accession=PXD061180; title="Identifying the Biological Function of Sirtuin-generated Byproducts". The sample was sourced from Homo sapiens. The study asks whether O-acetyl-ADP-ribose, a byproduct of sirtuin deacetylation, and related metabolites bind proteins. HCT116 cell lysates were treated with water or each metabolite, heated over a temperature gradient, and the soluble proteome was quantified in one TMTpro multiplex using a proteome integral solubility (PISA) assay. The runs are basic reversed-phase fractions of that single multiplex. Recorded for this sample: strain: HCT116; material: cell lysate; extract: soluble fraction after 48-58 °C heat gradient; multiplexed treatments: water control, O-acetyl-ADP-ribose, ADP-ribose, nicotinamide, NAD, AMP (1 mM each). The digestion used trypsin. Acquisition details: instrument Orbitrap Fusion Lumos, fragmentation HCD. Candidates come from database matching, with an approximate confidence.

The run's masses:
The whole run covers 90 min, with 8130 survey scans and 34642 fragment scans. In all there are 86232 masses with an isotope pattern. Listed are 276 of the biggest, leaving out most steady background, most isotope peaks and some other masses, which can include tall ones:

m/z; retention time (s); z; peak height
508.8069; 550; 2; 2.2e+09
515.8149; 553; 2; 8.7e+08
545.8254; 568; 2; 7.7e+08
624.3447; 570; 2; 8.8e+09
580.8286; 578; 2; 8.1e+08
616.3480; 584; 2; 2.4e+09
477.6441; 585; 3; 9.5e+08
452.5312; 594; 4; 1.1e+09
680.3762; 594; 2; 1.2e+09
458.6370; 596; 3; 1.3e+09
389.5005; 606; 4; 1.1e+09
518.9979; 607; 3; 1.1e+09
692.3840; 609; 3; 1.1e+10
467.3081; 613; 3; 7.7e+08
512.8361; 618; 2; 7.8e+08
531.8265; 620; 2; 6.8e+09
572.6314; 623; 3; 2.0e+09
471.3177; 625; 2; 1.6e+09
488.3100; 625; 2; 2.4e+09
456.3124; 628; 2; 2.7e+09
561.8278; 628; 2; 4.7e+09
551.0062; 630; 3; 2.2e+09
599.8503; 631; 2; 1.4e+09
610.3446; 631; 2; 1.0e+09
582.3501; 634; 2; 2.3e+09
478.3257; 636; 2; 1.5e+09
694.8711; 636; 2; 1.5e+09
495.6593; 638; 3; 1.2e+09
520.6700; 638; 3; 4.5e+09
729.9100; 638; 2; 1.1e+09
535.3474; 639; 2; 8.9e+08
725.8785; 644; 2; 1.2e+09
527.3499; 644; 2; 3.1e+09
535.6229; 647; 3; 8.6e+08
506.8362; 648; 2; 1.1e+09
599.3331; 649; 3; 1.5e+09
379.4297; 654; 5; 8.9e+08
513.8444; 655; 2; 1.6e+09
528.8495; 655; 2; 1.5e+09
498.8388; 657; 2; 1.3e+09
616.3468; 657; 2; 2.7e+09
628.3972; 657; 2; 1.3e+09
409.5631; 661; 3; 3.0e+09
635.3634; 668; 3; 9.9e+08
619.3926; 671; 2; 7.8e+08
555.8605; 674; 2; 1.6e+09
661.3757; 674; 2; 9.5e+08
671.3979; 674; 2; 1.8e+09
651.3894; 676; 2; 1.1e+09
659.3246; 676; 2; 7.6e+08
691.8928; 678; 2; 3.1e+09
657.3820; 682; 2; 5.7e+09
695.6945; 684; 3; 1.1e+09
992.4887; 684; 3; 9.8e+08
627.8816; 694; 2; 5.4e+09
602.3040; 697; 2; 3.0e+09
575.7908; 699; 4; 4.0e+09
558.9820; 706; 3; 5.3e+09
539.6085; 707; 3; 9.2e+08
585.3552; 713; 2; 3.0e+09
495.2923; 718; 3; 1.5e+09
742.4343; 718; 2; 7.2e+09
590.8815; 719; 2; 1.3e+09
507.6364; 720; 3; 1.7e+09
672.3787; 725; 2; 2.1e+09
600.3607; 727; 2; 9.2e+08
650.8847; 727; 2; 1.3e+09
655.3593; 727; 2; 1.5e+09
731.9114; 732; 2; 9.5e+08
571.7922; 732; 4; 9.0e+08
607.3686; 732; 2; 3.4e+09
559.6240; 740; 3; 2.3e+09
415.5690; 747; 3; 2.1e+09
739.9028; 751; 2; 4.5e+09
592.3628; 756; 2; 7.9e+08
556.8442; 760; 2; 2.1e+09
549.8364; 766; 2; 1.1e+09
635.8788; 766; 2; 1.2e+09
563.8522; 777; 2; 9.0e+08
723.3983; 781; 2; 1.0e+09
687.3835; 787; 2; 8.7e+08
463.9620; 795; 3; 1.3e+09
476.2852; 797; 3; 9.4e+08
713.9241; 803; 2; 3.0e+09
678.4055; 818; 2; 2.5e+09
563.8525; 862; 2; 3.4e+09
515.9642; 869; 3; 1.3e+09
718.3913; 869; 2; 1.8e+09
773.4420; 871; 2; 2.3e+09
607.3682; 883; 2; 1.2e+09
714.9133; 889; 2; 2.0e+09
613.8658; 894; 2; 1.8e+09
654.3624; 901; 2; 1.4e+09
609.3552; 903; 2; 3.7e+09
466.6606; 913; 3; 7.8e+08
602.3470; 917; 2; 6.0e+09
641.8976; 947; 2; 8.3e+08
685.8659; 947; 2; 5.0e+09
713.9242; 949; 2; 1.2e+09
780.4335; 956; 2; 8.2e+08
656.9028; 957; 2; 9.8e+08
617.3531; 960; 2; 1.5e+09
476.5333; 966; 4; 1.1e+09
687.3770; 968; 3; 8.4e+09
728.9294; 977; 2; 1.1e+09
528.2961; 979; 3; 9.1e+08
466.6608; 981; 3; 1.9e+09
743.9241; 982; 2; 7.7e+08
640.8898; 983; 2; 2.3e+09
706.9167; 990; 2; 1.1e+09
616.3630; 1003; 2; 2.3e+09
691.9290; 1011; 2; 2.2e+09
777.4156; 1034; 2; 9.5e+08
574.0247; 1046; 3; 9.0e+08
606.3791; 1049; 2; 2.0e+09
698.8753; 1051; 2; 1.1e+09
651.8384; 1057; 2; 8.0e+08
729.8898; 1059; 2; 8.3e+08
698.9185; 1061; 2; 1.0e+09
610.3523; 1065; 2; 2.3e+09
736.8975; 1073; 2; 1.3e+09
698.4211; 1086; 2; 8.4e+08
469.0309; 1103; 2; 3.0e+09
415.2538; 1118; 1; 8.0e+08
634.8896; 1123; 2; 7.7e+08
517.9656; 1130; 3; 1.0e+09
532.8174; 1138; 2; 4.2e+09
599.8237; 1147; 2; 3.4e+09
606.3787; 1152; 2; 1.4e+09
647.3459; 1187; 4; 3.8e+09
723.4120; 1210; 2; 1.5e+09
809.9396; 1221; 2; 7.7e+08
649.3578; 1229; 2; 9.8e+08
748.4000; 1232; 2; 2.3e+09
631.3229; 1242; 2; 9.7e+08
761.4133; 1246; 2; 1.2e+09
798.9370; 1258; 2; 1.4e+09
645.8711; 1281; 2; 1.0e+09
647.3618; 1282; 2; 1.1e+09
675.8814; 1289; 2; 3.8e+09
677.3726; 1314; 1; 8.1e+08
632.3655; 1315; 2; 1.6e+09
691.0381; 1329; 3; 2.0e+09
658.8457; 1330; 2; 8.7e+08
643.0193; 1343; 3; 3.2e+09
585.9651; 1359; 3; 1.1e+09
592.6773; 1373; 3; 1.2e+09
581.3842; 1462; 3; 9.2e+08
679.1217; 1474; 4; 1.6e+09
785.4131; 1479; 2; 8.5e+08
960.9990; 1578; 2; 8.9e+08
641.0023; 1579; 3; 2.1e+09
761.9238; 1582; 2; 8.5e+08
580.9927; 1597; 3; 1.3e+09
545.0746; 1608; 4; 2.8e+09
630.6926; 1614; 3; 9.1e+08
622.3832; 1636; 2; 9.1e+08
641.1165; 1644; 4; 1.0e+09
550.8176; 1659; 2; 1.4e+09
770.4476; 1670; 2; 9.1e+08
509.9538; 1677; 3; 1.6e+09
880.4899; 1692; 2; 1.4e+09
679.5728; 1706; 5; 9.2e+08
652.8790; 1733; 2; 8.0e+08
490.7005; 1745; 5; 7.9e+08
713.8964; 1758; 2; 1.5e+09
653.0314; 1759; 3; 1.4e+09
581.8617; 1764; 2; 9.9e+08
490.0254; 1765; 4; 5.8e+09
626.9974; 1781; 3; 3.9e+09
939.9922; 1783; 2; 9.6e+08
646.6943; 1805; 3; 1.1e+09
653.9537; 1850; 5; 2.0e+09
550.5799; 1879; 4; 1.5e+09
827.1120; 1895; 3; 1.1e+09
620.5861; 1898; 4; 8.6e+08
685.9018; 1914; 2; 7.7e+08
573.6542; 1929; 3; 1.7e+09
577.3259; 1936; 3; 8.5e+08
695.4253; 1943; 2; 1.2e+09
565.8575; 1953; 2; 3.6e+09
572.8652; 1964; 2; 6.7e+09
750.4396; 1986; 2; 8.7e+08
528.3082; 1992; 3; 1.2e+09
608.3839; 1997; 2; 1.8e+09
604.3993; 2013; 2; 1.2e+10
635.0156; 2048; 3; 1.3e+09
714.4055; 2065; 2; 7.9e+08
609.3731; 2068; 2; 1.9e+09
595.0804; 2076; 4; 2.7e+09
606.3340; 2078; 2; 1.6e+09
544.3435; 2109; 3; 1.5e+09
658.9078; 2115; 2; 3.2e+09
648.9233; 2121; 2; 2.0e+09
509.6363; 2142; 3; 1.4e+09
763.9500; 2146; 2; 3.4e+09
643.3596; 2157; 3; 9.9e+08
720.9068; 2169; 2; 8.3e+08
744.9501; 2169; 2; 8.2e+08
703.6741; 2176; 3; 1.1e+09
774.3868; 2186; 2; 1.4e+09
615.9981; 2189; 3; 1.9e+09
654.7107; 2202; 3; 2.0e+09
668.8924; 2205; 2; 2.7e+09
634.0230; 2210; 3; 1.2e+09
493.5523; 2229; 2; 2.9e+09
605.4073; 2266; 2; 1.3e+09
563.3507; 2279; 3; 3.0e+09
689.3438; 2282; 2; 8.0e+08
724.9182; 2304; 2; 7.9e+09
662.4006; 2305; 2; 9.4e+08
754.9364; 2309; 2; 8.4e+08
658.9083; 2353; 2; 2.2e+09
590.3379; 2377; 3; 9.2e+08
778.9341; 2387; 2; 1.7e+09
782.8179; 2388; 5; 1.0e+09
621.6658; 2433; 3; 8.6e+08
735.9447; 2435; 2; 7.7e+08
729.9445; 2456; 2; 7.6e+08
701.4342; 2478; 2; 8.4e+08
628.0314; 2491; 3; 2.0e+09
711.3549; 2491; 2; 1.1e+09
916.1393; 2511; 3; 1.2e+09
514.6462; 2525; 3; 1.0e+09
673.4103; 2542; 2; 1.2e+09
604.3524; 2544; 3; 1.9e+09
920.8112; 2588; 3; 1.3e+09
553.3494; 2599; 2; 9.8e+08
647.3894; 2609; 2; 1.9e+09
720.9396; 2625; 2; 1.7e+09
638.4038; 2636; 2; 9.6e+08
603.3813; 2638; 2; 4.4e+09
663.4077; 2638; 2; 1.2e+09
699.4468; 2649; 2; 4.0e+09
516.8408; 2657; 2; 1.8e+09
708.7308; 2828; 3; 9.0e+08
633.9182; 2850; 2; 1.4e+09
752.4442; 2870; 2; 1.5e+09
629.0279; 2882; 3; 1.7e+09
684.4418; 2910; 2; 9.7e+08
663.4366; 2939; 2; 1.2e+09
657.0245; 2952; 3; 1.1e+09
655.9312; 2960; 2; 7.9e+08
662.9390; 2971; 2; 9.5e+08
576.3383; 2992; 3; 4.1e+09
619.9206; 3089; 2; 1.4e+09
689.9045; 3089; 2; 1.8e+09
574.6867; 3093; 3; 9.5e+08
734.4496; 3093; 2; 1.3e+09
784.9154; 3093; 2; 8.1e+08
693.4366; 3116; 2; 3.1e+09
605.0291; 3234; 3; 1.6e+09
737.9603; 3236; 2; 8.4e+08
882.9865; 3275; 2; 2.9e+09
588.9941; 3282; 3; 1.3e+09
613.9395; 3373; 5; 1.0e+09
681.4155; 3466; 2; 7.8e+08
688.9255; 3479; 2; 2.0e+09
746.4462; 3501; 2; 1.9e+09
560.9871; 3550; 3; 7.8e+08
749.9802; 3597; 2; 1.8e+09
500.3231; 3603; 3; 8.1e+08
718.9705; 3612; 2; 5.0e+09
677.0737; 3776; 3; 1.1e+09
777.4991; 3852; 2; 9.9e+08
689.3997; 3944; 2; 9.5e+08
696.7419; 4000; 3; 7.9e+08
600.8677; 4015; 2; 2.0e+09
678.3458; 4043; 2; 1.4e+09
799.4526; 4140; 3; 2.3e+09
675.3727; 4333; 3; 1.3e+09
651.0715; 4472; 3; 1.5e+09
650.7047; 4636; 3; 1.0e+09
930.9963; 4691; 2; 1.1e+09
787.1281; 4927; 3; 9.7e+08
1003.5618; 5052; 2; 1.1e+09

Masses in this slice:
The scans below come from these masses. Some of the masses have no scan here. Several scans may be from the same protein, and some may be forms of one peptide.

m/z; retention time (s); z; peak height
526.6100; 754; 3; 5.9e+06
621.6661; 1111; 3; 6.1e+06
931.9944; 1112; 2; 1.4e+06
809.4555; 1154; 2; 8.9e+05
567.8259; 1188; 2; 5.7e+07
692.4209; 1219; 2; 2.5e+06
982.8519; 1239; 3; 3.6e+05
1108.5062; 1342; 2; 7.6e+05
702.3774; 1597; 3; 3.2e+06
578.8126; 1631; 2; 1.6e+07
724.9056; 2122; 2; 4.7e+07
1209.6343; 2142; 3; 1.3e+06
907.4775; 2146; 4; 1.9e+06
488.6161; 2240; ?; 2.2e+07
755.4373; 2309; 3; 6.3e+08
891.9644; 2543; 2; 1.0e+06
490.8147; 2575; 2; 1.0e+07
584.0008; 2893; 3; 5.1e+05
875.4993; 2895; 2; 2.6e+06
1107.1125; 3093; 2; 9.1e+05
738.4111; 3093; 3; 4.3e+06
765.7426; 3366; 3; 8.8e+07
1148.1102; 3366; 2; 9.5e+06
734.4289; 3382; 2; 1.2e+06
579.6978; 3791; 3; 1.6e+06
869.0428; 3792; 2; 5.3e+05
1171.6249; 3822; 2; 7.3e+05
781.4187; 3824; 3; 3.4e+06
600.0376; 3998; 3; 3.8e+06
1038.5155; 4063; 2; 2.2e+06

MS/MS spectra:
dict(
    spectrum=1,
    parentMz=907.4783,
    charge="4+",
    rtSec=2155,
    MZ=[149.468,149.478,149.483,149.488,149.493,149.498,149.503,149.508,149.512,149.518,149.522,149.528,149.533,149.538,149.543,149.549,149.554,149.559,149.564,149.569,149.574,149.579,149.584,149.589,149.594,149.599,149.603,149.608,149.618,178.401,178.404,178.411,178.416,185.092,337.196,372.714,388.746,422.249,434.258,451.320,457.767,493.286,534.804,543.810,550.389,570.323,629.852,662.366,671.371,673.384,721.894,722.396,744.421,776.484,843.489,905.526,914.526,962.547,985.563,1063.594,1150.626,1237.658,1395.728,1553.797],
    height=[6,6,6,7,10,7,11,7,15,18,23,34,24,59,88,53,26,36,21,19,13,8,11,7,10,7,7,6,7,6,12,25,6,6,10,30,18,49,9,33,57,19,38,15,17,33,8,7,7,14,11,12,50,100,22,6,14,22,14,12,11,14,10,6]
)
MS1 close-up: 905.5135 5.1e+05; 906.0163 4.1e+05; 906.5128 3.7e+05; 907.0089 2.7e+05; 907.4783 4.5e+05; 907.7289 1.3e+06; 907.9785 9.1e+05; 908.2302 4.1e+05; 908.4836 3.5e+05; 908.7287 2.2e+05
Assigned peaks:
- y1+ +K[+304.2071], 451.32
- y2+ +V, 550.39
- y4+ +PE, 776.48
- y4++, 388.75
- y5+ +E, 905.53
- y6+ +G, 962.55
- y7+ +T, 1063.59
- y8+ +S, 1150.63
- y9+ +S, 1237.66
- y11+ +SA, 1395.73
- y13+ +SA, 1553.80
- b1+ +[+304.2071]-E, 434.26
- b4+ +PAA, 673.38
- b5+ +A, 744.42
- b6+ +V, 843.49
- b7+ +A, 914.53
- b8+ +A, 985.56
Candidate peptides:
1. [+304.2071]-EPAAAVAATATTTPATATTASASASSTGEPEVK[+304.2071] (prob. 0.99)

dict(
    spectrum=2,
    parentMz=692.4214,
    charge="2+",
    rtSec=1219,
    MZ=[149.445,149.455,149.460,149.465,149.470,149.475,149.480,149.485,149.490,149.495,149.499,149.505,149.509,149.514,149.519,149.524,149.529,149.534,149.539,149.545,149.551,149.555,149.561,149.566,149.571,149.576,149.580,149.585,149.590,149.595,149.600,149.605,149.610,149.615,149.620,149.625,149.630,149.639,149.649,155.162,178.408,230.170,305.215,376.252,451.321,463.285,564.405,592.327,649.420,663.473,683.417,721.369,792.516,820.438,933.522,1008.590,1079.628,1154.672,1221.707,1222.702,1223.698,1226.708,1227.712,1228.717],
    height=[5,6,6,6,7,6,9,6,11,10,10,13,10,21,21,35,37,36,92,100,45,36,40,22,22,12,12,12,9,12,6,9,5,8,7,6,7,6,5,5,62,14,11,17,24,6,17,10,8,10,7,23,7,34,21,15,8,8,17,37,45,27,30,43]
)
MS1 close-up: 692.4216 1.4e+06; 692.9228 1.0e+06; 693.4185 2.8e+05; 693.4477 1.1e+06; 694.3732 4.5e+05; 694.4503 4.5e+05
Assigned peaks:
- y1+ +K[+304.2071], 451.32
- y2+ +L, 564.41
- y3+ +V, 663.47
- y4+ +E, 792.52
- y6+ +SE, 1008.59
- b1+ +[+304.2071]-A, 376.25
- b2+ +S, 463.29
- b3+ +E, 592.33
- b4+ +E, 721.37
- b5+ +V, 820.44
- b6+ +L, 933.52
- p-H2O++, 683.42
- cleaved tag, 305.22
Candidate peptides:
1. [+304.2071]-ASEEVLK[+304.2071] (prob. 0.99)

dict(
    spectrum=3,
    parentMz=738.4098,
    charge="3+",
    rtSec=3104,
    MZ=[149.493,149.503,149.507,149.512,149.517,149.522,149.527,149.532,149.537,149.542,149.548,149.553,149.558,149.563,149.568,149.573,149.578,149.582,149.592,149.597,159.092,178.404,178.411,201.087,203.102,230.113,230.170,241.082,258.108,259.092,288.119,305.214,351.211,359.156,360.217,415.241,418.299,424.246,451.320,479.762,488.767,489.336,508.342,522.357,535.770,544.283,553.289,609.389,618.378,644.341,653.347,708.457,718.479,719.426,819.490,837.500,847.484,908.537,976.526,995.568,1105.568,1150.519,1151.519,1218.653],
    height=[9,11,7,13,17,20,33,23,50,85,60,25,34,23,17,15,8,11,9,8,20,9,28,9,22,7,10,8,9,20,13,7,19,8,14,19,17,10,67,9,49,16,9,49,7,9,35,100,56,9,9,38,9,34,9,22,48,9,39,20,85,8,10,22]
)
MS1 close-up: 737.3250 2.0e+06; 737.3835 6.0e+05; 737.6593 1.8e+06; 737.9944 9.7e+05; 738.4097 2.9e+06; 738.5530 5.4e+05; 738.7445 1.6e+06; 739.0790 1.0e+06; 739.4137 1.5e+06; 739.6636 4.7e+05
Assigned peaks:
- y1+ +K[+304.2071], 451.32
- y2+ +A, 522.36
- y3+ +S, 609.39
- y4+ +V, 708.46
- y5+ +E, 837.50
- y6+ +A, 908.54
- y7+ +S, 995.57
- b1+ +[+304.2071]-L, 418.30
- b2+ +A, 489.34
- b3+ +E, 618.38
- b4+ +T, 719.43
- b5+ +Q, 847.48
- b6+ +E, 976.53
- b7+ +E, 1105.57
- b8+ +I, 1218.65
- y5-H2O+, 819.49
- internal AE, 201.09
- internal TQ, 230.11
- internal EE-H2O, 241.08
- internal QE, 258.11
- internal EE, 259.09
- internal SAE, 288.12
- internal ETQ, 359.16
- cleaved tag, 305.21
Candidate peptides:
1. [+304.2071]-LAETQEEISAEVSAK[+304.2071] (prob. 0.99)

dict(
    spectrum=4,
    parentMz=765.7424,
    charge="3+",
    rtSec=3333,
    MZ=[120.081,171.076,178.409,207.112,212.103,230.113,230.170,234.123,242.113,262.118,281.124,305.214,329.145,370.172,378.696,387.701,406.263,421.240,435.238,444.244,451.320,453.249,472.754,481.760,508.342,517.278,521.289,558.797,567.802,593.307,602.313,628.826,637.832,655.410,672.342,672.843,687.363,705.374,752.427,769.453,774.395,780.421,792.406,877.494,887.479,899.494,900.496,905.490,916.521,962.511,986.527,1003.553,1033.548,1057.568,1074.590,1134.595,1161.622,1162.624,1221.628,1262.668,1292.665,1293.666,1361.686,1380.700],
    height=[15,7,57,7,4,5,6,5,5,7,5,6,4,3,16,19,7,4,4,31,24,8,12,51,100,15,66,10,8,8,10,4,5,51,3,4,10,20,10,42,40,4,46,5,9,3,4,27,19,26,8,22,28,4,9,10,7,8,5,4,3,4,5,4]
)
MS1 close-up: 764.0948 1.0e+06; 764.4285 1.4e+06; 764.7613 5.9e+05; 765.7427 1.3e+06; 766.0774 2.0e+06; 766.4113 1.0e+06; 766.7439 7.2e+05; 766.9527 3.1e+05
Assigned peaks:
- y1+ +K[+304.2071], 451.32
- y2+ +G, 508.34
- y3+ +F, 655.41
- y4+ +N, 769.45
- y5+ +F, 916.52
- y6+ +S, 1003.55
- y7+ +A, 1074.59
- y8+ +S, 1161.62
- y9+ +T, 1262.67
- b1+ +[+304.2071]-T, 406.26
- b2+ +D, 521.29
- b4+ +PS, 705.37
- b5+ +S, 792.41
- b6+ +L, 905.49
- b7+ +G, 962.51
- b8+ +A, 1033.55
- b9+ +T, 1134.60
- b10+ +S, 1221.63
- b11+ +A, 1292.67
- y4-NH3+, 752.43
- y5-NH3+, 899.49
- y6-NH3+, 986.53
- y7-NH3+, 1057.57
- b4-H2O+, 687.36
- b5-H2O+, 774.40
- b6-H2O+, 887.48
- b12-H2O+, 1361.69
- a6+, 877.49
- internal GAT-H2O, 212.10
- internal GAT, 230.11
- internal FN-CO, 234.12
- internal FN, 262.12
- imm(F), 120.08
- cleaved tag, 305.21
- y5-NH3+ 13C, 900.50
- y8+ 13C, 1162.62
- b11+ 13C, 1293.67
Candidate peptides:
1. [+304.2071]-TDPSSLGATSASFNFGK[+304.2071] (prob. 0.99)

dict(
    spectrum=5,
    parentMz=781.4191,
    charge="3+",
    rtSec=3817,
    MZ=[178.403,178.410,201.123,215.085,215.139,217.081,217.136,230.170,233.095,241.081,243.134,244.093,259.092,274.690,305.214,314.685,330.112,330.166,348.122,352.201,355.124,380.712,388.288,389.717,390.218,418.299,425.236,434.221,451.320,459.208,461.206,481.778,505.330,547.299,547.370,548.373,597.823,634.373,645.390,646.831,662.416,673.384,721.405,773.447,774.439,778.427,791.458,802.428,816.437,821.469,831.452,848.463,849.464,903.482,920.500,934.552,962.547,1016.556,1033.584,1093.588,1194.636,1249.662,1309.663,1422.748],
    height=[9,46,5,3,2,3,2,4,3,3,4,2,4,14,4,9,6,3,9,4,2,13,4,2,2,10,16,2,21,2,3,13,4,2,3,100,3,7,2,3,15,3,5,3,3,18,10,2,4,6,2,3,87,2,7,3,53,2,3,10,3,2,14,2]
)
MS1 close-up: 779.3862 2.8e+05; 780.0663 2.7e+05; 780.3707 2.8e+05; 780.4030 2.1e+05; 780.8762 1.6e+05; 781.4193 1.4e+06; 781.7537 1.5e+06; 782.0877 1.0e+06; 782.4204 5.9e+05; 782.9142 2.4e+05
Assigned peaks:
- y1+ +K[+304.2071], 451.32
- y2+ +P, 548.37
- y2++, 274.69
- y3+ +N, 662.42
- y4+ +E, 791.46
- y5+ +E, 920.50
- y6+ +L, 1033.58
- y8+ +TD, 1249.66
- b1+ +[+304.2071]-L, 418.30
- b2+ +S, 505.33
- b3+ +E, 634.37
- b4+ +S, 721.41
- b5+ +G, 778.43
- b6+ +A, 849.46
- b7+ +I, 962.55
- b8+ +M, 1093.59
- b9+ +T, 1194.64
- b10+ +D, 1309.66
- b11+ +L, 1422.75
- y3-NH3+, 645.39
- y4-H2O+, 773.45
- y4-NH3+, 774.44
- y5-NH3+, 903.48
- y6-NH3+, 1016.56
- b6-H2O+, 831.45
- a6+, 821.47
- a7+, 934.55
- internal MT-H2O, 215.09
- internal LE-CO, 215.14
- internal SE, 217.08
- internal MT, 233.10
- internal EE-H2O, 241.08
- internal LE, 243.13
- internal EN, 244.09
- internal EE, 259.09
- internal MTD-H2O, 330.11
- internal TDL, 330.17
- internal MTD, 348.12
- internal TDLE, 459.21
- internal IMTD, 461.21
- cleaved tag, 305.21
Candidate peptides:
1. [+304.2071]-LSESGAIMTDLEENPK[+304.2071] (prob. 0.99)

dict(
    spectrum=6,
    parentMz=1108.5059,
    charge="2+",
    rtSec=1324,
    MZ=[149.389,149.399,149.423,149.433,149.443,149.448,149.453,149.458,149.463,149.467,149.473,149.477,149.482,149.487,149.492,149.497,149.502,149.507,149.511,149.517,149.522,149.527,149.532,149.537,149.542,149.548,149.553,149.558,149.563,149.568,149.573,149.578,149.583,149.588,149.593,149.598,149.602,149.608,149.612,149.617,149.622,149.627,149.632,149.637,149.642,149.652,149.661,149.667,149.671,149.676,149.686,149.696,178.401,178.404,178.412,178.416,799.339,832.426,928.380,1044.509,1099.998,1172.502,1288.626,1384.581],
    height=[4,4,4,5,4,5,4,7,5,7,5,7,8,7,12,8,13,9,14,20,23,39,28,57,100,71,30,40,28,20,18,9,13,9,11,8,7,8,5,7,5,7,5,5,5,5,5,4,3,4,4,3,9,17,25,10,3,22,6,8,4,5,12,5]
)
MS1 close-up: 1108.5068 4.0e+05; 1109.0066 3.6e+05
Assigned peaks:
- y8+, 832.43
- y10+ +PD, 1044.51
- y12+ +PF, 1288.63
- b4+, 799.34
- b5+ +E, 928.38
- b7+ +PF, 1172.50
- b9+ +PD, 1384.58
- p-NH3++, 1100.00
Candidate peptides:
1. [+304.2071]-C[+57.0215]SSC[+57.0215]EPFPDGATNNLSR (prob. 0.90)

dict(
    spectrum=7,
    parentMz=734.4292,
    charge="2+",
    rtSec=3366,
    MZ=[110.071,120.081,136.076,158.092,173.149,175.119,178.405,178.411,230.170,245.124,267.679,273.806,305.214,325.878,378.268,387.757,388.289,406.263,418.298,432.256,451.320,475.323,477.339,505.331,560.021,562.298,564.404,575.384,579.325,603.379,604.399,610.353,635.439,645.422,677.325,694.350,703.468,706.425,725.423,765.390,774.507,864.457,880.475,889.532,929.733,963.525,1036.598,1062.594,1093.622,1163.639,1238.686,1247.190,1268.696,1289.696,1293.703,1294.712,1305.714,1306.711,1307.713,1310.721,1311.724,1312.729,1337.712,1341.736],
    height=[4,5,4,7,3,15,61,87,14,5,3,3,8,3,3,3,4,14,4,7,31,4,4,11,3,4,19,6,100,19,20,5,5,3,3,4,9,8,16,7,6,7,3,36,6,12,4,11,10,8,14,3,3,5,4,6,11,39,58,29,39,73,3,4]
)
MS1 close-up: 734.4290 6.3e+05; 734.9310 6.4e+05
Assigned peaks:
- y1+ +R, 175.12
- y4+ +GLS, 432.26
- y5+ +F, 579.33
- y6+ +D, 694.35
- y7+ +A, 765.39
- y8+ +V, 864.46
- y9+ +V, 963.53
- y10+ +V, 1062.59
- b1+ +[+304.2071]-T, 406.26
- b2+ +V, 505.33
- b3+ +V, 604.40
- b4+ +V, 703.47
- b5+ +A, 774.51
- b6+ +D, 889.53
- b7+ +F, 1036.60
- b8+ +G, 1093.62
- y1-NH3+, 158.09
- y2-NH3+, 245.12
- y5-NH3+, 562.30
- y6-NH3+, 677.33
- a1+, 378.27
- a2+, 477.34
- p-H2O++, 725.42
- imm(F), 120.08
- cleaved tag, 305.21
Candidate peptides:
1. [+304.2071]-TVVVADFGLSR (prob. 0.99)

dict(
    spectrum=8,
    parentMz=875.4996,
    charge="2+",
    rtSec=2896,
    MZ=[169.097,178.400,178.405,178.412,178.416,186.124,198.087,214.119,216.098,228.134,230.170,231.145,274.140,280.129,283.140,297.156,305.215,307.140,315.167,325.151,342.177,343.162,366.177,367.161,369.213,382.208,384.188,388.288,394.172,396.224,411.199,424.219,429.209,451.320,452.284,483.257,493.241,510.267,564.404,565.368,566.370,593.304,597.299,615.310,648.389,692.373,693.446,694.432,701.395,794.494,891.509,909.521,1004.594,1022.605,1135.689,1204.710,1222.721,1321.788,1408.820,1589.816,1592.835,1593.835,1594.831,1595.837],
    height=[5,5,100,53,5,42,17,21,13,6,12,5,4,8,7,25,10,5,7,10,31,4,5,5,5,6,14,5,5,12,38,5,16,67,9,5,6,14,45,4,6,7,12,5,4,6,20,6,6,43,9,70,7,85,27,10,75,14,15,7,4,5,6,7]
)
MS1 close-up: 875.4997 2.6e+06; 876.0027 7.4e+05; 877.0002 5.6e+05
Assigned peaks:
- y1+ +K[+304.2071], 451.32
- y2+ +L, 564.40
- y3+ +E, 693.45
- y4+ +T, 794.49
- y5+ +D, 909.52
- y6+ +I, 1022.61
- y7+ +I, 1135.69
- y8+ +S, 1222.72
- y9+ +V, 1321.79
- y10+ +S, 1408.82
- b2+ +NV, 214.12
- b3+ +Q, 342.18
- b4+ +S, 429.21
- b6+ +VS, 615.31
- y5-H2O+, 891.51
- y6-H2O+, 1004.59
- y8-H2O+, 1204.71
- b3-NH3+, 325.15
- b4-H2O+, 411.20
- b5-H2O+, 510.27
- b6-H2O+, 597.30
- a2+, 186.12
- internal QS-H2O, 198.09
- internal QS, 216.10
- internal VQ, 228.13
- internal SVS, 274.14
- internal VQS-H2O, 297.16
- internal VQS, 315.17
- cleaved tag, 305.22
Candidate peptides:
1. NVQSVSIIDTELK[+304.2071] (prob. 0.99)

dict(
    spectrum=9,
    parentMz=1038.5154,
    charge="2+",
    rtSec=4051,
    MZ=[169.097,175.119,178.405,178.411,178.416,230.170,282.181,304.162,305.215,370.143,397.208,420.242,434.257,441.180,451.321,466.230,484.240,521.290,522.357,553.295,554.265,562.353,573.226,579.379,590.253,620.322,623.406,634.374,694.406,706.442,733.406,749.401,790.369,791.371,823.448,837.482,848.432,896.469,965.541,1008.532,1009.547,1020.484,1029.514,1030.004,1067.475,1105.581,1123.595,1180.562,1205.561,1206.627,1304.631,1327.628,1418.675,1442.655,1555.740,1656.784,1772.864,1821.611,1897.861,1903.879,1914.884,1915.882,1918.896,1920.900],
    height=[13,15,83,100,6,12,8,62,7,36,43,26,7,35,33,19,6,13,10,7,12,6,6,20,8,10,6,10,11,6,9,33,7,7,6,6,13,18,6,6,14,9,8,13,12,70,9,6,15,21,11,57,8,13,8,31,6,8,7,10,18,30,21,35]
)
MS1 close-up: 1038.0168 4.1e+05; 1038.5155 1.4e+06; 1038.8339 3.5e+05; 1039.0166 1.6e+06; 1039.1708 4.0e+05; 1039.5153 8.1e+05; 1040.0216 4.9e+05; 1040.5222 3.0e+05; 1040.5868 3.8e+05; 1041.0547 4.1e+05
Assigned peaks:
- y1+ +R, 175.12
- y2+ +E, 304.16
- y5+ +NGD, 590.25
- y7+ +TV, 790.37
- y9+ +NY, 1067.48
- y10+ +L, 1180.56
- y11+ +F, 1327.63
- y12+ +D, 1442.66
- y13+ +I, 1555.74
- y14+ +T, 1656.78
- b1+ +[+304.2071]-D, 420.24
- b2+ +T, 521.29
- b3+ +I, 634.37
- b4+ +D, 749.40
- b5+ +F, 896.47
- b6+ +L, 1009.55
- b7+ +N, 1123.60
- b13+, 1772.86
- y5-NH3+, 573.23
- b7-H2O+, 1105.58
- p-H2O++, 1029.51
- p-NH3++, 1030.00
- cleaved tag, 305.22
Candidate peptides:
1. [+304.2071]-DTIDFLNYTVNGDER (prob. 0.99)

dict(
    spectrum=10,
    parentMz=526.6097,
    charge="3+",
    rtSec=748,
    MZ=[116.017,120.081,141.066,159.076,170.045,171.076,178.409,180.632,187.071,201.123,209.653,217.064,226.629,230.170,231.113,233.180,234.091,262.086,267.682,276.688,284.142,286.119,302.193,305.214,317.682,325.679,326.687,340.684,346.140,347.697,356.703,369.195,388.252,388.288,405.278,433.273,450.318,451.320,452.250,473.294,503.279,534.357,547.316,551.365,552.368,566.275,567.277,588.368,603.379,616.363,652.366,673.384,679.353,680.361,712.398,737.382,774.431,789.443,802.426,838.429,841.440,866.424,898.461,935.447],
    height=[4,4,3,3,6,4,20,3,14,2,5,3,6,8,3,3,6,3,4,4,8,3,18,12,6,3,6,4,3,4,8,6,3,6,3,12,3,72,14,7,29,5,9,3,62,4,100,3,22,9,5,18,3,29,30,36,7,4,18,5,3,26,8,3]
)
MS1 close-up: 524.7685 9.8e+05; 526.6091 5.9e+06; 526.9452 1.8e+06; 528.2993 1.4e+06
Assigned peaks:
- y1+ +K[+304.2071], 451.32
- y2+ +T, 552.37
- y2++, 276.69
- y3+ +C[+57.0215], 712.40
- y3++, 356.70
- y4+ +E, 841.44
- y5+ +G, 898.46
- b1+ +[+304.2071]-M[+15.9949], 452.25
- b2+ +D, 567.28
- b3+ +L, 680.36
- b4+ +G, 737.38
- b5+ +E, 866.42
- y2-H2O+, 534.36
- y2-H2O++, 267.68
- y3-H2O++, 347.70
- b2-CH4SO+, 503.28
- b3-CH4SO+, 616.36
- b4-CH4SO+, 673.38
- b5-CH4SO+, 802.43
- a3+, 652.37
- a5+, 838.43
- internal GE-CO, 159.08
- internal GE, 187.07
- internal C[+57.0215]T-CO, 234.09
- internal C[+57.0215]T, 262.09
- cleaved tag, 305.21
Candidate peptides:
1. [+304.2071]-M[+15.9949]DLGEC[+57.0215]TK[+304.2071] (prob. 0.99)

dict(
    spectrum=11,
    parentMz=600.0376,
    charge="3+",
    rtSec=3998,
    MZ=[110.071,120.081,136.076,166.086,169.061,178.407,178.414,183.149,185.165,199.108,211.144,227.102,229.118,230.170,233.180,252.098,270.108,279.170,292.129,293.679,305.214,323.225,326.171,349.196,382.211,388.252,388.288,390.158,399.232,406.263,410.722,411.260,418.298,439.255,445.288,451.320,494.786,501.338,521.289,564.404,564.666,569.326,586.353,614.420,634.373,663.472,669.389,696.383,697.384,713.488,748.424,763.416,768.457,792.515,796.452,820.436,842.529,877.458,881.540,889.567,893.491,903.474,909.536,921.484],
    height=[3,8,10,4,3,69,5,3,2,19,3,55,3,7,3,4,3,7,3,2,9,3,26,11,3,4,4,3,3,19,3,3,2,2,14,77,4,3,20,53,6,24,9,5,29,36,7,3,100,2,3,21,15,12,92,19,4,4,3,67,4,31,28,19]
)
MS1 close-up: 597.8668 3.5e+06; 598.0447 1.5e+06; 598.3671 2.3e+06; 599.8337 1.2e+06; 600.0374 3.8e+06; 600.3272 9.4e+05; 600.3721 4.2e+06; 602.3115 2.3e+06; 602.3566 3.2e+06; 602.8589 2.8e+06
Assigned peaks:
- y1+ +K[+304.2071], 451.32
- y2+ +I, 564.40
- y3+ +V, 663.47
- y4+ +E, 792.52
- y5+ +P, 889.57
- y5++, 445.29
- b1+ +[+304.2071]-T, 406.26
- b2+ +Y, 569.33
- b3+ +Q, 697.38
- b4+ +V, 796.45
- b5+ +I, 909.54
- y4-NH3++, 388.25
- a3+, 669.39
- a4+, 768.46
- a5+, 881.54
- internal IP-CO, 183.15
- internal PE-CO, 199.11
- internal IP, 211.14
- internal PE, 227.10
- internal EV, 229.12
- internal YQ, 292.13
- internal PEV, 326.17
- internal VIPE, 439.26
- imm(Y), 136.08
- cleaved tag, 305.21
Candidate peptides:
1. [+304.2071]-TYQVIPEVIK[+304.2071] (prob. 0.99)

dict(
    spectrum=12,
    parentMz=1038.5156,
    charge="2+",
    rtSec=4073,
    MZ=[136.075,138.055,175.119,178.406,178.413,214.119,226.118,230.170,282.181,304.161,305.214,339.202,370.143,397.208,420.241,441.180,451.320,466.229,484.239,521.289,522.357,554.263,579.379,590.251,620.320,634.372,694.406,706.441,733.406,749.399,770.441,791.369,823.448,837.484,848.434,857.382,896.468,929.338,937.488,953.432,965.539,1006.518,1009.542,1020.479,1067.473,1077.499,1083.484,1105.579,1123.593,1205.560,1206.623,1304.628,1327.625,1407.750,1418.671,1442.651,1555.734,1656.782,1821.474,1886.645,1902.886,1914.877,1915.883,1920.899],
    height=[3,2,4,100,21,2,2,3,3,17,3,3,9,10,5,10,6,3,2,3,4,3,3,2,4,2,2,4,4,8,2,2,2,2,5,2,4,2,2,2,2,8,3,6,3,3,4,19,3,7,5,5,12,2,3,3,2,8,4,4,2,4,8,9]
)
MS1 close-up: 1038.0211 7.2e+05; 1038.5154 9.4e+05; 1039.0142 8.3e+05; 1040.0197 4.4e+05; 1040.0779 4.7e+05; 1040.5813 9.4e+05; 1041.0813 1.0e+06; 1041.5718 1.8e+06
The same precursor as scan 9 and at about the same time. Shared peaks include scan 9's y1+, y2+, y5+, y9+, y11+, y12+, y13+ and y14+.
Assigned peaks:
- y1+ +R, 175.12
- y2+ +E, 304.16
- y5+ +NGD, 590.25
- y8+ +YTV, 953.43
- y9+ +N, 1067.47
- y11+ +FL, 1327.63
- y12+ +D, 1442.65
- y13+ +I, 1555.73
- y14+ +T, 1656.78
- b1+ +[+304.2071]-D, 420.24
- b2+ +T, 521.29
- b3+ +I, 634.37
- b4+ +D, 749.40
- b5+ +F, 896.47
- b6+ +L, 1009.54
- b7+ +N, 1123.59
- b7-H2O+, 1105.58
- imm(Y), 136.08
- cleaved tag, 305.21
Candidate peptides:
1. [+304.2071]-DTIDFLNYTVNGDER (prob. 0.99)

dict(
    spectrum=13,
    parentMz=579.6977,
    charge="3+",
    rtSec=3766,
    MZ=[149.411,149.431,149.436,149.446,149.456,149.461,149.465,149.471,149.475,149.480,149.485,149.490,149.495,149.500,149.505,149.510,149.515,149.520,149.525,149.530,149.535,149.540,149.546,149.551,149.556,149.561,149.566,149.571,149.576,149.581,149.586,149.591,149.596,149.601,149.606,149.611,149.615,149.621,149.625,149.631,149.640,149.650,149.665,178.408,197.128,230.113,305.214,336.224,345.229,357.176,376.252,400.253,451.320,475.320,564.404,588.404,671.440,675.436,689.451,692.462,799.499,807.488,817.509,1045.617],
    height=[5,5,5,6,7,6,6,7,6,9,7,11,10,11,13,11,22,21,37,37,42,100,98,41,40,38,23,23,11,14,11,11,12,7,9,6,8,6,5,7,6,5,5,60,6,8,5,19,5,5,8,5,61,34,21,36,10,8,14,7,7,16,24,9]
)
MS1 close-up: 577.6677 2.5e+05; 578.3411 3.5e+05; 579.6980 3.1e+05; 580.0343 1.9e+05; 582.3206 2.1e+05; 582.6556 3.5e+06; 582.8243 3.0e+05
Assigned peaks:
- y1+ +K[+304.2071], 451.32
- y2+ +I, 564.40
- y3+ +Q, 692.46
- y4+ +D, 807.49
- b1+ +[+304.2071]-A, 376.25
- b2+ +V, 475.32
- b3+ +L, 588.40
- b4+ +T, 689.45
- b5+ +Q, 817.51
- b7+ +ID, 1045.62
- y3-NH3+, 675.44
- b4-H2O+, 671.44
- b5-H2O+, 799.50
- internal QID, 357.18
- cleaved tag, 305.21
Candidate peptides:
1. [+304.2071]-AVLTQIDQIK[+304.2071] (prob. 0.99)

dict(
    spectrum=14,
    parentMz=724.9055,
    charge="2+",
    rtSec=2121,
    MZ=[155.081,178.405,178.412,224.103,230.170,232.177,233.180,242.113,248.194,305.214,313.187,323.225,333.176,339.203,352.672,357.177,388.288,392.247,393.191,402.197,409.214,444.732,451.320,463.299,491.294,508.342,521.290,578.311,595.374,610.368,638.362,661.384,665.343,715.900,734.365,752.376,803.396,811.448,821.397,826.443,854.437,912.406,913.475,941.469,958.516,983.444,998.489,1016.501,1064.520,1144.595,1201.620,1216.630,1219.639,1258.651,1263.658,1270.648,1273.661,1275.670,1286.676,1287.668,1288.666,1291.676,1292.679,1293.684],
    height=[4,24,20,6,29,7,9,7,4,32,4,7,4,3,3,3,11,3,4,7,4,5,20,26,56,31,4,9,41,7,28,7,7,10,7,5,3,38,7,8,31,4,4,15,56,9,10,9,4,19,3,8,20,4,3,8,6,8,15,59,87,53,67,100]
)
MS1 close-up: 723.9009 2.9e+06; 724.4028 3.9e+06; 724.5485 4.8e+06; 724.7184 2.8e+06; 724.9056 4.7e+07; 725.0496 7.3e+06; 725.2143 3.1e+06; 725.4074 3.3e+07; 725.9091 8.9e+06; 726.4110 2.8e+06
Assigned peaks:
- y1+ +K[+304.2071], 451.32
- y2+ +G, 508.34
- y3+ +S, 595.37
- y5+ +SE, 811.45
- y6+ +F, 958.52
- b1+ +[+304.2071]-W, 491.29
- b2+ +F, 638.36
- b4+ +SE, 854.44
- b5+ +S, 941.47
- b6+ +G, 998.49
- a1+, 463.30
- a2+, 610.37
- a4+, 826.44
- a5+, 913.48
- p-H2O++, 715.90
- cleaved tag, 305.21
Candidate peptides:
1. [+304.2071]-WFSESGK[+304.2071] (prob. 0.95)

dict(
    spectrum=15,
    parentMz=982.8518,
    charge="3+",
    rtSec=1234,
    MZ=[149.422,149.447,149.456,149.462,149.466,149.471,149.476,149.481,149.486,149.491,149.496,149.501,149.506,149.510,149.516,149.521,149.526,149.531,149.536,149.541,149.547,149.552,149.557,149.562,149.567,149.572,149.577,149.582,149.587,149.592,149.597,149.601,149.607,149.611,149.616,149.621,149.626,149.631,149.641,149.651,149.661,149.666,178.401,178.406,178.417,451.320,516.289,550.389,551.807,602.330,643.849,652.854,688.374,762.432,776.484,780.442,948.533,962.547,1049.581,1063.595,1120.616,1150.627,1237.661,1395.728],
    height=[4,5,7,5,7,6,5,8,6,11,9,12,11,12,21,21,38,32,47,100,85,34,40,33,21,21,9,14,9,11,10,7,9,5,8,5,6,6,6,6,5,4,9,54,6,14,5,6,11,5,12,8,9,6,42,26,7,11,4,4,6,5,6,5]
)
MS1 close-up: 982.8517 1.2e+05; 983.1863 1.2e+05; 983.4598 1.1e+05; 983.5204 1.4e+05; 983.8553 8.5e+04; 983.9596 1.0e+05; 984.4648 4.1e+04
Relative to scan 1, the neutral mass is about 680.35 Da lighter. Shared peaks include that scan's y1+, y2+, y4+, y6+, y7+, y8+, y9+ and y11+.
Assigned peaks:
- y1+ +K[+304.2071], 451.32
- y2+ +V, 550.39
- y4+ +PE, 776.48
- y6+ +GE, 962.55
- y7+ +T, 1063.60
- y8+ +S, 1150.63
- y9+ +S, 1237.66
- y11+ +SA, 1395.73
- b5+, 780.44
- b7+ +PA, 948.53
- b8+ +T, 1049.58
- b9+ +A, 1120.62
- b5-H2O+, 762.43
Candidate peptides:
1. [+304.2071]-TATTTPATATTASASASSTGEPEVK[+304.2071] (prob. 0.90)

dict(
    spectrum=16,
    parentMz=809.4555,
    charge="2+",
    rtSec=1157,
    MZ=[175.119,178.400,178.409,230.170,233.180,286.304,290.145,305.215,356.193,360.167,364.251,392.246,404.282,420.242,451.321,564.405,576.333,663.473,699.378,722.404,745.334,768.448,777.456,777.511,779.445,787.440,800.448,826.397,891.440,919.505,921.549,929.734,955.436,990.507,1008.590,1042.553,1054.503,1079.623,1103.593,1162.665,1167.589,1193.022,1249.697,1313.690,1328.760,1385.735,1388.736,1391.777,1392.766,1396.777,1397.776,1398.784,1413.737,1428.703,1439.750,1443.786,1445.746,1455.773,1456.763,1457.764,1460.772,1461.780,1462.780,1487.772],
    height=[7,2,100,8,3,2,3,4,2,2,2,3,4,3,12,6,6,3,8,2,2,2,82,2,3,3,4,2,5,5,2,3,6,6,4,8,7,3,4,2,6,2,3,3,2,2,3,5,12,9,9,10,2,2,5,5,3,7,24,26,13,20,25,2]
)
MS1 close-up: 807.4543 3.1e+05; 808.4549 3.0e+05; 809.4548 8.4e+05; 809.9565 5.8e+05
Relative to scan 2, this peptide measures about 234.07 Da heavier. Shared peaks include scan 2's y1+, y2+, y3+ and y6+. Shifted by that mass: that scan's b3+ to 826.40 (b5+ here), b4+ to 955.44 (b6+ here), b5+ to 1054.50 (b7+ here), b6+ to 1167.59 (b8+ here).
Assigned peaks:
- y1+ +K[+304.2071], 451.32
- y2+ +L, 564.41
- y3+ +V, 663.47
- y6+ +SEE, 1008.59
- y7+ +A, 1079.62
- b1+ +[+304.2071]-S, 392.25
- b5+, 826.40
- b6+ +E, 955.44
- b7+ +V, 1054.50
- b8+ +L, 1167.59
- y8-CH4SO+, 1162.67
- b6-CH4SO+, 891.44
- b7-CH4SO+, 990.51
- b8-CH4SO+, 1103.59
- a1+, 364.25
- p-CH4SO++, 777.46
- p-H2O++, 800.45
- cleaved tag, 305.22
Candidate peptides:
1. [+304.2071]-SM[+15.9949]ASEEVLK[+304.2071] (prob. 0.90)

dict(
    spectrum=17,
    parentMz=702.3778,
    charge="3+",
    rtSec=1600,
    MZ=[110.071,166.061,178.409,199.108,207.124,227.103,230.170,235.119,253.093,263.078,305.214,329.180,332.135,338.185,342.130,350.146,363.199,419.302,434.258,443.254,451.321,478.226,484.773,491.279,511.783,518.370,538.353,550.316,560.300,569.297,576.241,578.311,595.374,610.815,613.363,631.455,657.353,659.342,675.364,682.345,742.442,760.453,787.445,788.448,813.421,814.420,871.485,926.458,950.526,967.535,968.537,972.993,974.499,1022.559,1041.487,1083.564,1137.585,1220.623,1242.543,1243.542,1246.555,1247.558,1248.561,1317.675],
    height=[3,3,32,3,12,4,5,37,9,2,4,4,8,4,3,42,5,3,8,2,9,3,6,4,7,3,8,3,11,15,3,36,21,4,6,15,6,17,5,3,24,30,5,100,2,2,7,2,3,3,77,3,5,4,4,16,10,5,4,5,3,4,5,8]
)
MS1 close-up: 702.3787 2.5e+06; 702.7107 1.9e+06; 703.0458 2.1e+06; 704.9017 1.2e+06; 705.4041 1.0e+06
Assigned peaks:
- y1+ +K[+304.2071], 451.32
- y2+ +S, 538.35
- y3+ +G, 595.37
- y4+ +F, 742.44
- y5+ +E, 871.49
- y6+ +P, 968.54
- y6++, 484.77
- y7+ +D, 1083.56
- y8+ +H, 1220.62
- y8++, 610.82
- y9+ +P, 1317.68
- y9++, 659.34
- b1+ +[+304.2071]-E, 434.26
- b2+ +G, 491.28
- b3+ +S, 578.31
- b4+ +P, 675.36
- b5+ +I, 788.45
- b7+ +PH, 1022.56
- b7++, 511.78
- b8+ +D, 1137.59
- b8++, 569.30
- b10++ +PE, 682.35
- y6-H2O+, 950.53
- b3-H2O+, 560.30
- b4-H2O+, 657.35
- a3+, 550.32
- a5+, 760.45
- internal PE-CO, 199.11
- internal PH-CO, 207.12
- internal PE, 227.10
- internal PH, 235.12
- internal HD, 253.09
- internal DPE, 342.13
- internal PHD, 350.15
- internal PHDPE, 576.24
- imm(H), 110.07
- cleaved tag, 305.21
Candidate peptides:
1. [+304.2071]-EGSPIPHDPEFGSK[+304.2071] (prob. 0.99)
Likely also present: [+304.2071]-VEFMDDTSR, charge 2, m/z 702.34; its peaks: y3+ 363.20, y4+ 478.23, b5+ 926.46, b6+ 1041.49

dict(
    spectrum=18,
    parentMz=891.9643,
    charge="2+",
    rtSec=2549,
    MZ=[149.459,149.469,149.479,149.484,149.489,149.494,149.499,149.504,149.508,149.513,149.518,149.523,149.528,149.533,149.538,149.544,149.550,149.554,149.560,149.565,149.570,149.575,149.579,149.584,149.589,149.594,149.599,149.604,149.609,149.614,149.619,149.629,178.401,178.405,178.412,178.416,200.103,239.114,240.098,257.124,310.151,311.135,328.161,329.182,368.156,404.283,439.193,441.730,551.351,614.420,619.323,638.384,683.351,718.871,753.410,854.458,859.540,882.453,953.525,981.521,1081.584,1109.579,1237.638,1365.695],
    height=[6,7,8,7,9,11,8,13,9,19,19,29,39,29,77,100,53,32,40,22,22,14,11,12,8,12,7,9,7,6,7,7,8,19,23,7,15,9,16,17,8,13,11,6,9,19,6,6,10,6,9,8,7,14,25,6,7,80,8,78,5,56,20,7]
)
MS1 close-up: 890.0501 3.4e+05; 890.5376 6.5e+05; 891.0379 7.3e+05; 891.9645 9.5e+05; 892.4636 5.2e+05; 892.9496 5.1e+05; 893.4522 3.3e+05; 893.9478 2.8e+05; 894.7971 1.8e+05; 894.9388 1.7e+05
Assigned peaks:
- b1+ +[+304.2071]-V, 404.28
- b2+ +F, 551.35
- b3+ +S, 638.38
- b4+ +D, 753.41
- b5+ +E, 882.45
- b6+ +V, 981.52
- b7+ +Q, 1109.58
- b8+ +Q, 1237.64
- b9+ +Q, 1365.70
- y3-H2O+, 329.18
- a5+, 854.46
- a6+, 953.53
- a7+, 1081.58
- internal QQA, 328.16
Candidate peptides:
1. [+304.2071]-VFSDEVQQQAQLS (prob. 0.99)

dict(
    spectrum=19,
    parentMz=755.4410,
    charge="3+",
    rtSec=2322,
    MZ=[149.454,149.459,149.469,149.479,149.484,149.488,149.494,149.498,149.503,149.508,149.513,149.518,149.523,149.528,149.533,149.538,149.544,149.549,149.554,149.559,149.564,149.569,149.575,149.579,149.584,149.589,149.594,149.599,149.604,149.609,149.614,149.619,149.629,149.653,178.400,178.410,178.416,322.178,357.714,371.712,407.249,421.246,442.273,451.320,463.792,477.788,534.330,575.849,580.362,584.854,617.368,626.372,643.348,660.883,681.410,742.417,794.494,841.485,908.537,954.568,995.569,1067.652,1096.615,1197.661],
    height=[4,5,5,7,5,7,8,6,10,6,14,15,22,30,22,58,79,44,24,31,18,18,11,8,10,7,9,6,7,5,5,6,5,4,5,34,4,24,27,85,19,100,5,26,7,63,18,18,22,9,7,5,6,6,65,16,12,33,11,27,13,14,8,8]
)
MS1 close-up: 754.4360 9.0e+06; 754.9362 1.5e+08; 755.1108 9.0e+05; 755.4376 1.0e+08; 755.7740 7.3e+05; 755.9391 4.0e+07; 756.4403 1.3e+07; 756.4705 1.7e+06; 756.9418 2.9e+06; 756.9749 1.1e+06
Assigned peaks:
- y1+ +K[+304.2071], 451.32
- y2+ +E, 580.36
- y3+ +T, 681.41
- y4+ +I, 794.49
- y5+ +N, 908.54
- y6+ +S, 995.57
- y7+ +T, 1096.62
- y8+ +T, 1197.66
- b1+ +[+304.2071]-H, 442.27
- b3+ +SN, 643.35
- b3++, 322.18
- b4+ +V, 742.42
- b4++, 371.71
- b5+ +V, 841.49
- b5++, 421.25
- b6+ +I, 954.57
- b6++, 477.79
- b7+ +L, 1067.65
- b7++, 534.33
- b8++ +T, 584.85
- b8-H2O++, 575.85
- b9-H2O++, 626.37
Candidate peptides:
1. [+304.2071]-HSNVVILTTSNITEK[+304.2071] (prob. 0.99)

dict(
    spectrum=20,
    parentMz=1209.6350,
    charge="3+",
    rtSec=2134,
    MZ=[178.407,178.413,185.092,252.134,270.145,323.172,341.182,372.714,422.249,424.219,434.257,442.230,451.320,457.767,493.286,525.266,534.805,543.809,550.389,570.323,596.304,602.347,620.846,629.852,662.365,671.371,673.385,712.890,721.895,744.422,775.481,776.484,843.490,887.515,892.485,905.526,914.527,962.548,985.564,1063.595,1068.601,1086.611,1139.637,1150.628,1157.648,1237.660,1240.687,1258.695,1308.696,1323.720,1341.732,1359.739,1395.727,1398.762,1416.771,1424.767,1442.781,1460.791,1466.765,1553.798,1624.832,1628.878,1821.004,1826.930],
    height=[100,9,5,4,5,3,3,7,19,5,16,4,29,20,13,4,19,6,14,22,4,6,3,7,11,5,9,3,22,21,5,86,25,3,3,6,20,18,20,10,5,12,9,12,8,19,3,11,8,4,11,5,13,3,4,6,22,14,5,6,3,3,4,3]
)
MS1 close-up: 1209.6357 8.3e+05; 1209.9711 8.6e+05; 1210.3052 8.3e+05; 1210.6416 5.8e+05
The same neutral mass as scan 1, in a different charge state and at about the same time. Shared peaks include that scan's y4+, y5+, y6+, y7+, y8+, y9+, y11+ and y13+.
Assigned peaks:
- y1+ +K[+304.2071], 451.32
- y2+ +V, 550.39
- y4+ +PE, 776.48
- y5+ +E, 905.53
- y6+ +G, 962.55
- y7+ +T, 1063.60
- y8+ +S, 1150.63
- y9+ +S, 1237.66
- y10+ +A, 1308.70
- y11+ +S, 1395.73
- y12+ +A, 1466.77
- y13+ +S, 1553.80
- y14+ +A, 1624.83
- y16+ +TT, 1826.93
- b1+ +[+304.2071]-E, 434.26
- b3+ +PA, 602.35
- b4+ +A, 673.39
- b5+ +A, 744.42
- b6+ +V, 843.49
- b7+ +A, 914.53
- b8+ +A, 985.56
- b9+ +T, 1086.61
- b10+ +A, 1157.65
- b11+ +T, 1258.70
- b12+ +T, 1359.74
- b13+ +T, 1460.79
- b15+ +PA, 1628.88
- y5-H2O+, 887.52
- b9-H2O+, 1068.60
- b10-H2O+, 1139.64
- b11-H2O+, 1240.69
- b12-H2O+, 1341.73
- b13-H2O+, 1442.78
- internal TPA-H2O, 252.13
- internal TPA, 270.15
- internal PATA, 341.18
- internal PATAT, 442.23
Candidate peptides:
1. [+304.2071]-EPAAAVAATATTTPATATTASASASSTGEPEVK[+304.2071] (prob. 0.99)

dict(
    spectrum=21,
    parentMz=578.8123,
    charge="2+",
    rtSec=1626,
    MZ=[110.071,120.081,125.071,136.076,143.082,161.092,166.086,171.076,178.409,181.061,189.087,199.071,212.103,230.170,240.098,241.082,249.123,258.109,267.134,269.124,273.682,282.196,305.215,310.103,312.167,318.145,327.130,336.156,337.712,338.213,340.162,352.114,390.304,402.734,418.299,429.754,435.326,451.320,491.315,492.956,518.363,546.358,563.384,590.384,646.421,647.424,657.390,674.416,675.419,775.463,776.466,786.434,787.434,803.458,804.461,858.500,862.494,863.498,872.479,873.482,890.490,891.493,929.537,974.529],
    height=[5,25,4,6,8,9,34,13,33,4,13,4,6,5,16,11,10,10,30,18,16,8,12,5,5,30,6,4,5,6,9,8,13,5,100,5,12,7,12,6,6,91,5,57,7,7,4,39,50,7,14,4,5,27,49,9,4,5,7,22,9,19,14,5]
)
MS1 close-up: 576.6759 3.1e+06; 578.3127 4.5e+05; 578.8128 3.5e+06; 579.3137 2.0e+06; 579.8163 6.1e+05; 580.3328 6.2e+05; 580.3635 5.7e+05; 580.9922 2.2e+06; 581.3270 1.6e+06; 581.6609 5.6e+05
Assigned peaks:
- y1+ +F, 166.09
- y2+ +T, 267.13
- b1+ +[+304.2071]-L, 418.30
- b2+ +Q, 546.36
- b3+ +Q, 674.42
- b4+ +E, 803.46
- b5+ +S, 890.49
- y2-H2O+, 249.12
- y3-H2O+, 336.16
- b3-NH3+, 657.39
- b4-NH3+, 786.43
- b5-H2O+, 872.48
- a1+, 390.30
- a2+, 518.36
- a3+, 646.42
- a4+, 775.46
- a5+, 862.49
- internal ST-CO, 161.09
- internal ST-H2O, 171.08
- internal ST, 189.09
- internal QE-H2O, 240.10
- internal QE, 258.11
- imm(F), 120.08
- cleaved tag, 305.22
Candidate peptides:
1. [+304.2071]-LQQESTF (prob. 0.99)

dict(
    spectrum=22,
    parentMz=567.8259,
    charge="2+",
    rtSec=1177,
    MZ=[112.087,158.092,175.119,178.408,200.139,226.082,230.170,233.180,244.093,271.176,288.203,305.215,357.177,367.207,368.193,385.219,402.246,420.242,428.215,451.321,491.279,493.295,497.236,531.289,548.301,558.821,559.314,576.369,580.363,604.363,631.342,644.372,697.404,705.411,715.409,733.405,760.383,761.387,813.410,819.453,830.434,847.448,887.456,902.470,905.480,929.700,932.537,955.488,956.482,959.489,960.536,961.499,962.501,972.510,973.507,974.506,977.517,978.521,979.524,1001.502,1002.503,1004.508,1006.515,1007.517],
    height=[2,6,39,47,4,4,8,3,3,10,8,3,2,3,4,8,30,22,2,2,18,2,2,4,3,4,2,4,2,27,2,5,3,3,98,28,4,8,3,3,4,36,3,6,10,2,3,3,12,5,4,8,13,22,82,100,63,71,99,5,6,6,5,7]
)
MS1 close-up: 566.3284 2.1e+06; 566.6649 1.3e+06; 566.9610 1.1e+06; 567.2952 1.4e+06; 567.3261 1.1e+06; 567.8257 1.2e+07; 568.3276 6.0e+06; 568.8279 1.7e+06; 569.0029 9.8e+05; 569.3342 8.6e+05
Assigned peaks:
- y1+ +R, 175.12
- y2+ +L, 288.20
- y3+ +N, 402.25
- y4+ +E, 531.29
- y5+ +L, 644.37
- y6+ +A, 715.41
- b1+ +[+304.2071]-D, 420.24
- b2+ +A, 491.28
- b3+ +L, 604.36
- b4+ +E, 733.41
- b5+ +N, 847.45
- b6+ +L, 960.54
- y1-NH3+, 158.09
- y2-NH3+, 271.18
- y3-NH3+, 385.22
- y6-H2O+, 697.40
- a3+, 576.37
- a4+, 705.41
- a5+, 819.45
- a6+, 932.54
- p-H2O++, 558.82
- p-NH3++, 559.31
- internal LEN, 357.18
- internal ALEN, 428.22
- imm(R-NH3), 112.09
- cleaved tag, 305.22
Candidate peptides:
1. [+304.2071]-DALENLR (prob. 0.99)

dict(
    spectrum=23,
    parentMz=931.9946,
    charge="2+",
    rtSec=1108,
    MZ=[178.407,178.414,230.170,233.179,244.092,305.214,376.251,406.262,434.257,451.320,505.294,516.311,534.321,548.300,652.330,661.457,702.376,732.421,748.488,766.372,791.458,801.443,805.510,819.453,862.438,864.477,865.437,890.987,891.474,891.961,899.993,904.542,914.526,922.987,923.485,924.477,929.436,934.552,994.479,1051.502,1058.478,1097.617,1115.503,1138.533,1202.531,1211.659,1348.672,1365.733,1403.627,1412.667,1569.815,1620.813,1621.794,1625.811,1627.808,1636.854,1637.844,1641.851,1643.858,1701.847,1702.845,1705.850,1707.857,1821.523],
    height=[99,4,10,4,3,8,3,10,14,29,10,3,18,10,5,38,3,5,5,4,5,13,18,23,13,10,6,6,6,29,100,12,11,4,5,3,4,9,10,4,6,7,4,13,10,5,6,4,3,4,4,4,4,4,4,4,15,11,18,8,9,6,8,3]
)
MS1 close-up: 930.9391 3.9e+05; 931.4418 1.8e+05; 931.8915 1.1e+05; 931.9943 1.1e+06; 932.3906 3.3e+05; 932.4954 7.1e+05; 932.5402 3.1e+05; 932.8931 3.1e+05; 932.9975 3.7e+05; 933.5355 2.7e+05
Assigned peaks:
- y1+ +K[+304.2071], 451.32
- y3+ +PI, 661.46
- y4+ +S, 748.49
- y5+ +G, 805.51
- y6+ +E, 934.55
- y7+ +Y, 1097.62
- y8+ +N, 1211.66
- b1+ +[+304.2071]-E, 434.26
- b2+ +A, 505.29
- b3+ +M[+15.9949], 652.33
- b4+ +N, 766.37
- b5+ +Y, 929.44
- b6+ +E, 1058.48
- b7+ +G, 1115.50
- b8+ +S, 1202.53
- b10+ +PI, 1412.67
- y10-CH4SO+, 1365.73
- b4-CH4SO+, 702.38
- b5-CH4SO+, 865.44
- b6-CH4SO+, 994.48
- b7-CH4SO+, 1051.50
- b8-CH4SO+, 1138.53
- b10-CH4SO+, 1348.67
- a1+, 406.26
- p-CH4SO++, 899.99
- p-H2O++, 922.99
- p-NH3++, 923.49
- cleaved tag, 305.21
Candidate peptides:
1. [+304.2071]-EAM[+15.9949]NYEGSPIK[+304.2071] (prob. 0.99)

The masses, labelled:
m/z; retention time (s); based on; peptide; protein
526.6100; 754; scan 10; [+304.2071]-M[+15.9949]DLGEC[+57.0215]TK[+304.2071]; LUC7L
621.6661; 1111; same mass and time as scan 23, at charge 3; [+304.2071]-EAM[+15.9949]NYEGSPIK[+304.2071]; NPM1
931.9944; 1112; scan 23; [+304.2071]-EAM[+15.9949]NYEGSPIK[+304.2071]; NPM1
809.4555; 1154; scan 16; [+304.2071]-SM[+15.9949]ASEEVLK[+304.2071]; NUP50
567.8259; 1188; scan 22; [+304.2071]-DALENLR; BCL10
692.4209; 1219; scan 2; [+304.2071]-ASEEVLK[+304.2071]; NUP50
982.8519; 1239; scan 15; [+304.2071]-TATTTPATATTASASASSTGEPEVK[+304.2071]; FOXK1
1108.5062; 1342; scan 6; [+304.2071]-C[+57.0215]SSC[+57.0215]EPFPDGATNNLSR; BCL10
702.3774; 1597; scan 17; [+304.2071]-EGSPIPHDPEFGSK[+304.2071]; FOXK1
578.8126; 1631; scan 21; [+304.2071]-LQQESTF; NUP50
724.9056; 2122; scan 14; [+304.2071]-WFSESGK[+304.2071]; TRIP13
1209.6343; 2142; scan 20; [+304.2071]-EPAAAVAATATTTPATATTASASASSTGEPEVK[+304.2071]; FOXK1
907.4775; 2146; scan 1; [+304.2071]-EPAAAVAATATTTPATATTASASASSTGEPEVK[+304.2071]; FOXK1
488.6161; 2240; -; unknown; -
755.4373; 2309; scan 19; [+304.2071]-HSNVVILTTSNITEK[+304.2071]; TRIP13
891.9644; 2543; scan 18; [+304.2071]-VFSDEVQQQAQLS; EIF3L
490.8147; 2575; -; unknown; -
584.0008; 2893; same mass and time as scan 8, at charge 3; NVQSVSIIDTELK[+304.2071]; TRIP13
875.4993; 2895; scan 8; NVQSVSIIDTELK[+304.2071]; TRIP13
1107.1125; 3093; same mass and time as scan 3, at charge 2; [+304.2071]-LAETQEEISAEVSAK[+304.2071]; LUC7L
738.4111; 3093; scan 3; [+304.2071]-LAETQEEISAEVSAK[+304.2071]; LUC7L
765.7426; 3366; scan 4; [+304.2071]-TDPSSLGATSASFNFGK[+304.2071]; NUP50
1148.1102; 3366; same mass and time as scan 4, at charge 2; [+304.2071]-TDPSSLGATSASFNFGK[+304.2071]; NUP50
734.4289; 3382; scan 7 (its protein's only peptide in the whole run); [+304.2071]-TVVVADFGLSR; LIMK2 (rests on one peptide)
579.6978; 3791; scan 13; [+304.2071]-AVLTQIDQIK[+304.2071]; TRIP13
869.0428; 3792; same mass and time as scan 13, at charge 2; [+304.2071]-AVLTQIDQIK[+304.2071]; TRIP13
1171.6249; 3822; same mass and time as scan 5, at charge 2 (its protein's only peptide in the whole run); [+304.2071]-LSESGAIMTDLEENPK[+304.2071]; PDCL3 (rests on one peptide)
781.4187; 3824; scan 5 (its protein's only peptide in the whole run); [+304.2071]-LSESGAIMTDLEENPK[+304.2071]; PDCL3 (rests on one peptide)
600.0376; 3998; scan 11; [+304.2071]-TYQVIPEVIK[+304.2071]; EIF3L
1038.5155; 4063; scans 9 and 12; [+304.2071]-DTIDFLNYTVNGDER; EPS8

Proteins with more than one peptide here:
- Scans 1, 15, 17 and 20: 3 peptides of Forkhead box protein K1 (FOXK1, P85037). These scans cover residues 443-456 and 671-703 of its 733 residues.
- Scans 2, 4, 16 and 21: 4 peptides of Nuclear pore complex protein Nup50 (NUP50, Q9UKX7). These scans cover residues 28-36, 230-236 and 259-275 of its 468 residues.
- Scans 3 and 10: 2 peptides of Putative RNA-binding protein Luc7-like 1 (LUC7L, Q9NQ29). These scans cover residues 54-61 and 108-122 of its 371 residues.
- Scans 6 and 22: 2 peptides of B-cell lymphoma/leukemia 10 (BCL10, O95999). These scans cover residues 19-25 and 119-135 of its 233 residues.
- Scans 8, 13, 14 and 19: 4 peptides of Pachytene checkpoint protein 2 homolog (TRIP13, Q15645). These scans cover residues 69-81, 221-227, 279-288 and 290-304 of its 432 residues.
- Scans 11 and 18: 2 peptides of Eukaryotic translation initiation factor 3 subunit L (EIF3L, Q9Y262). These scans cover residues 44-53 and 446-458 of its 564 residues.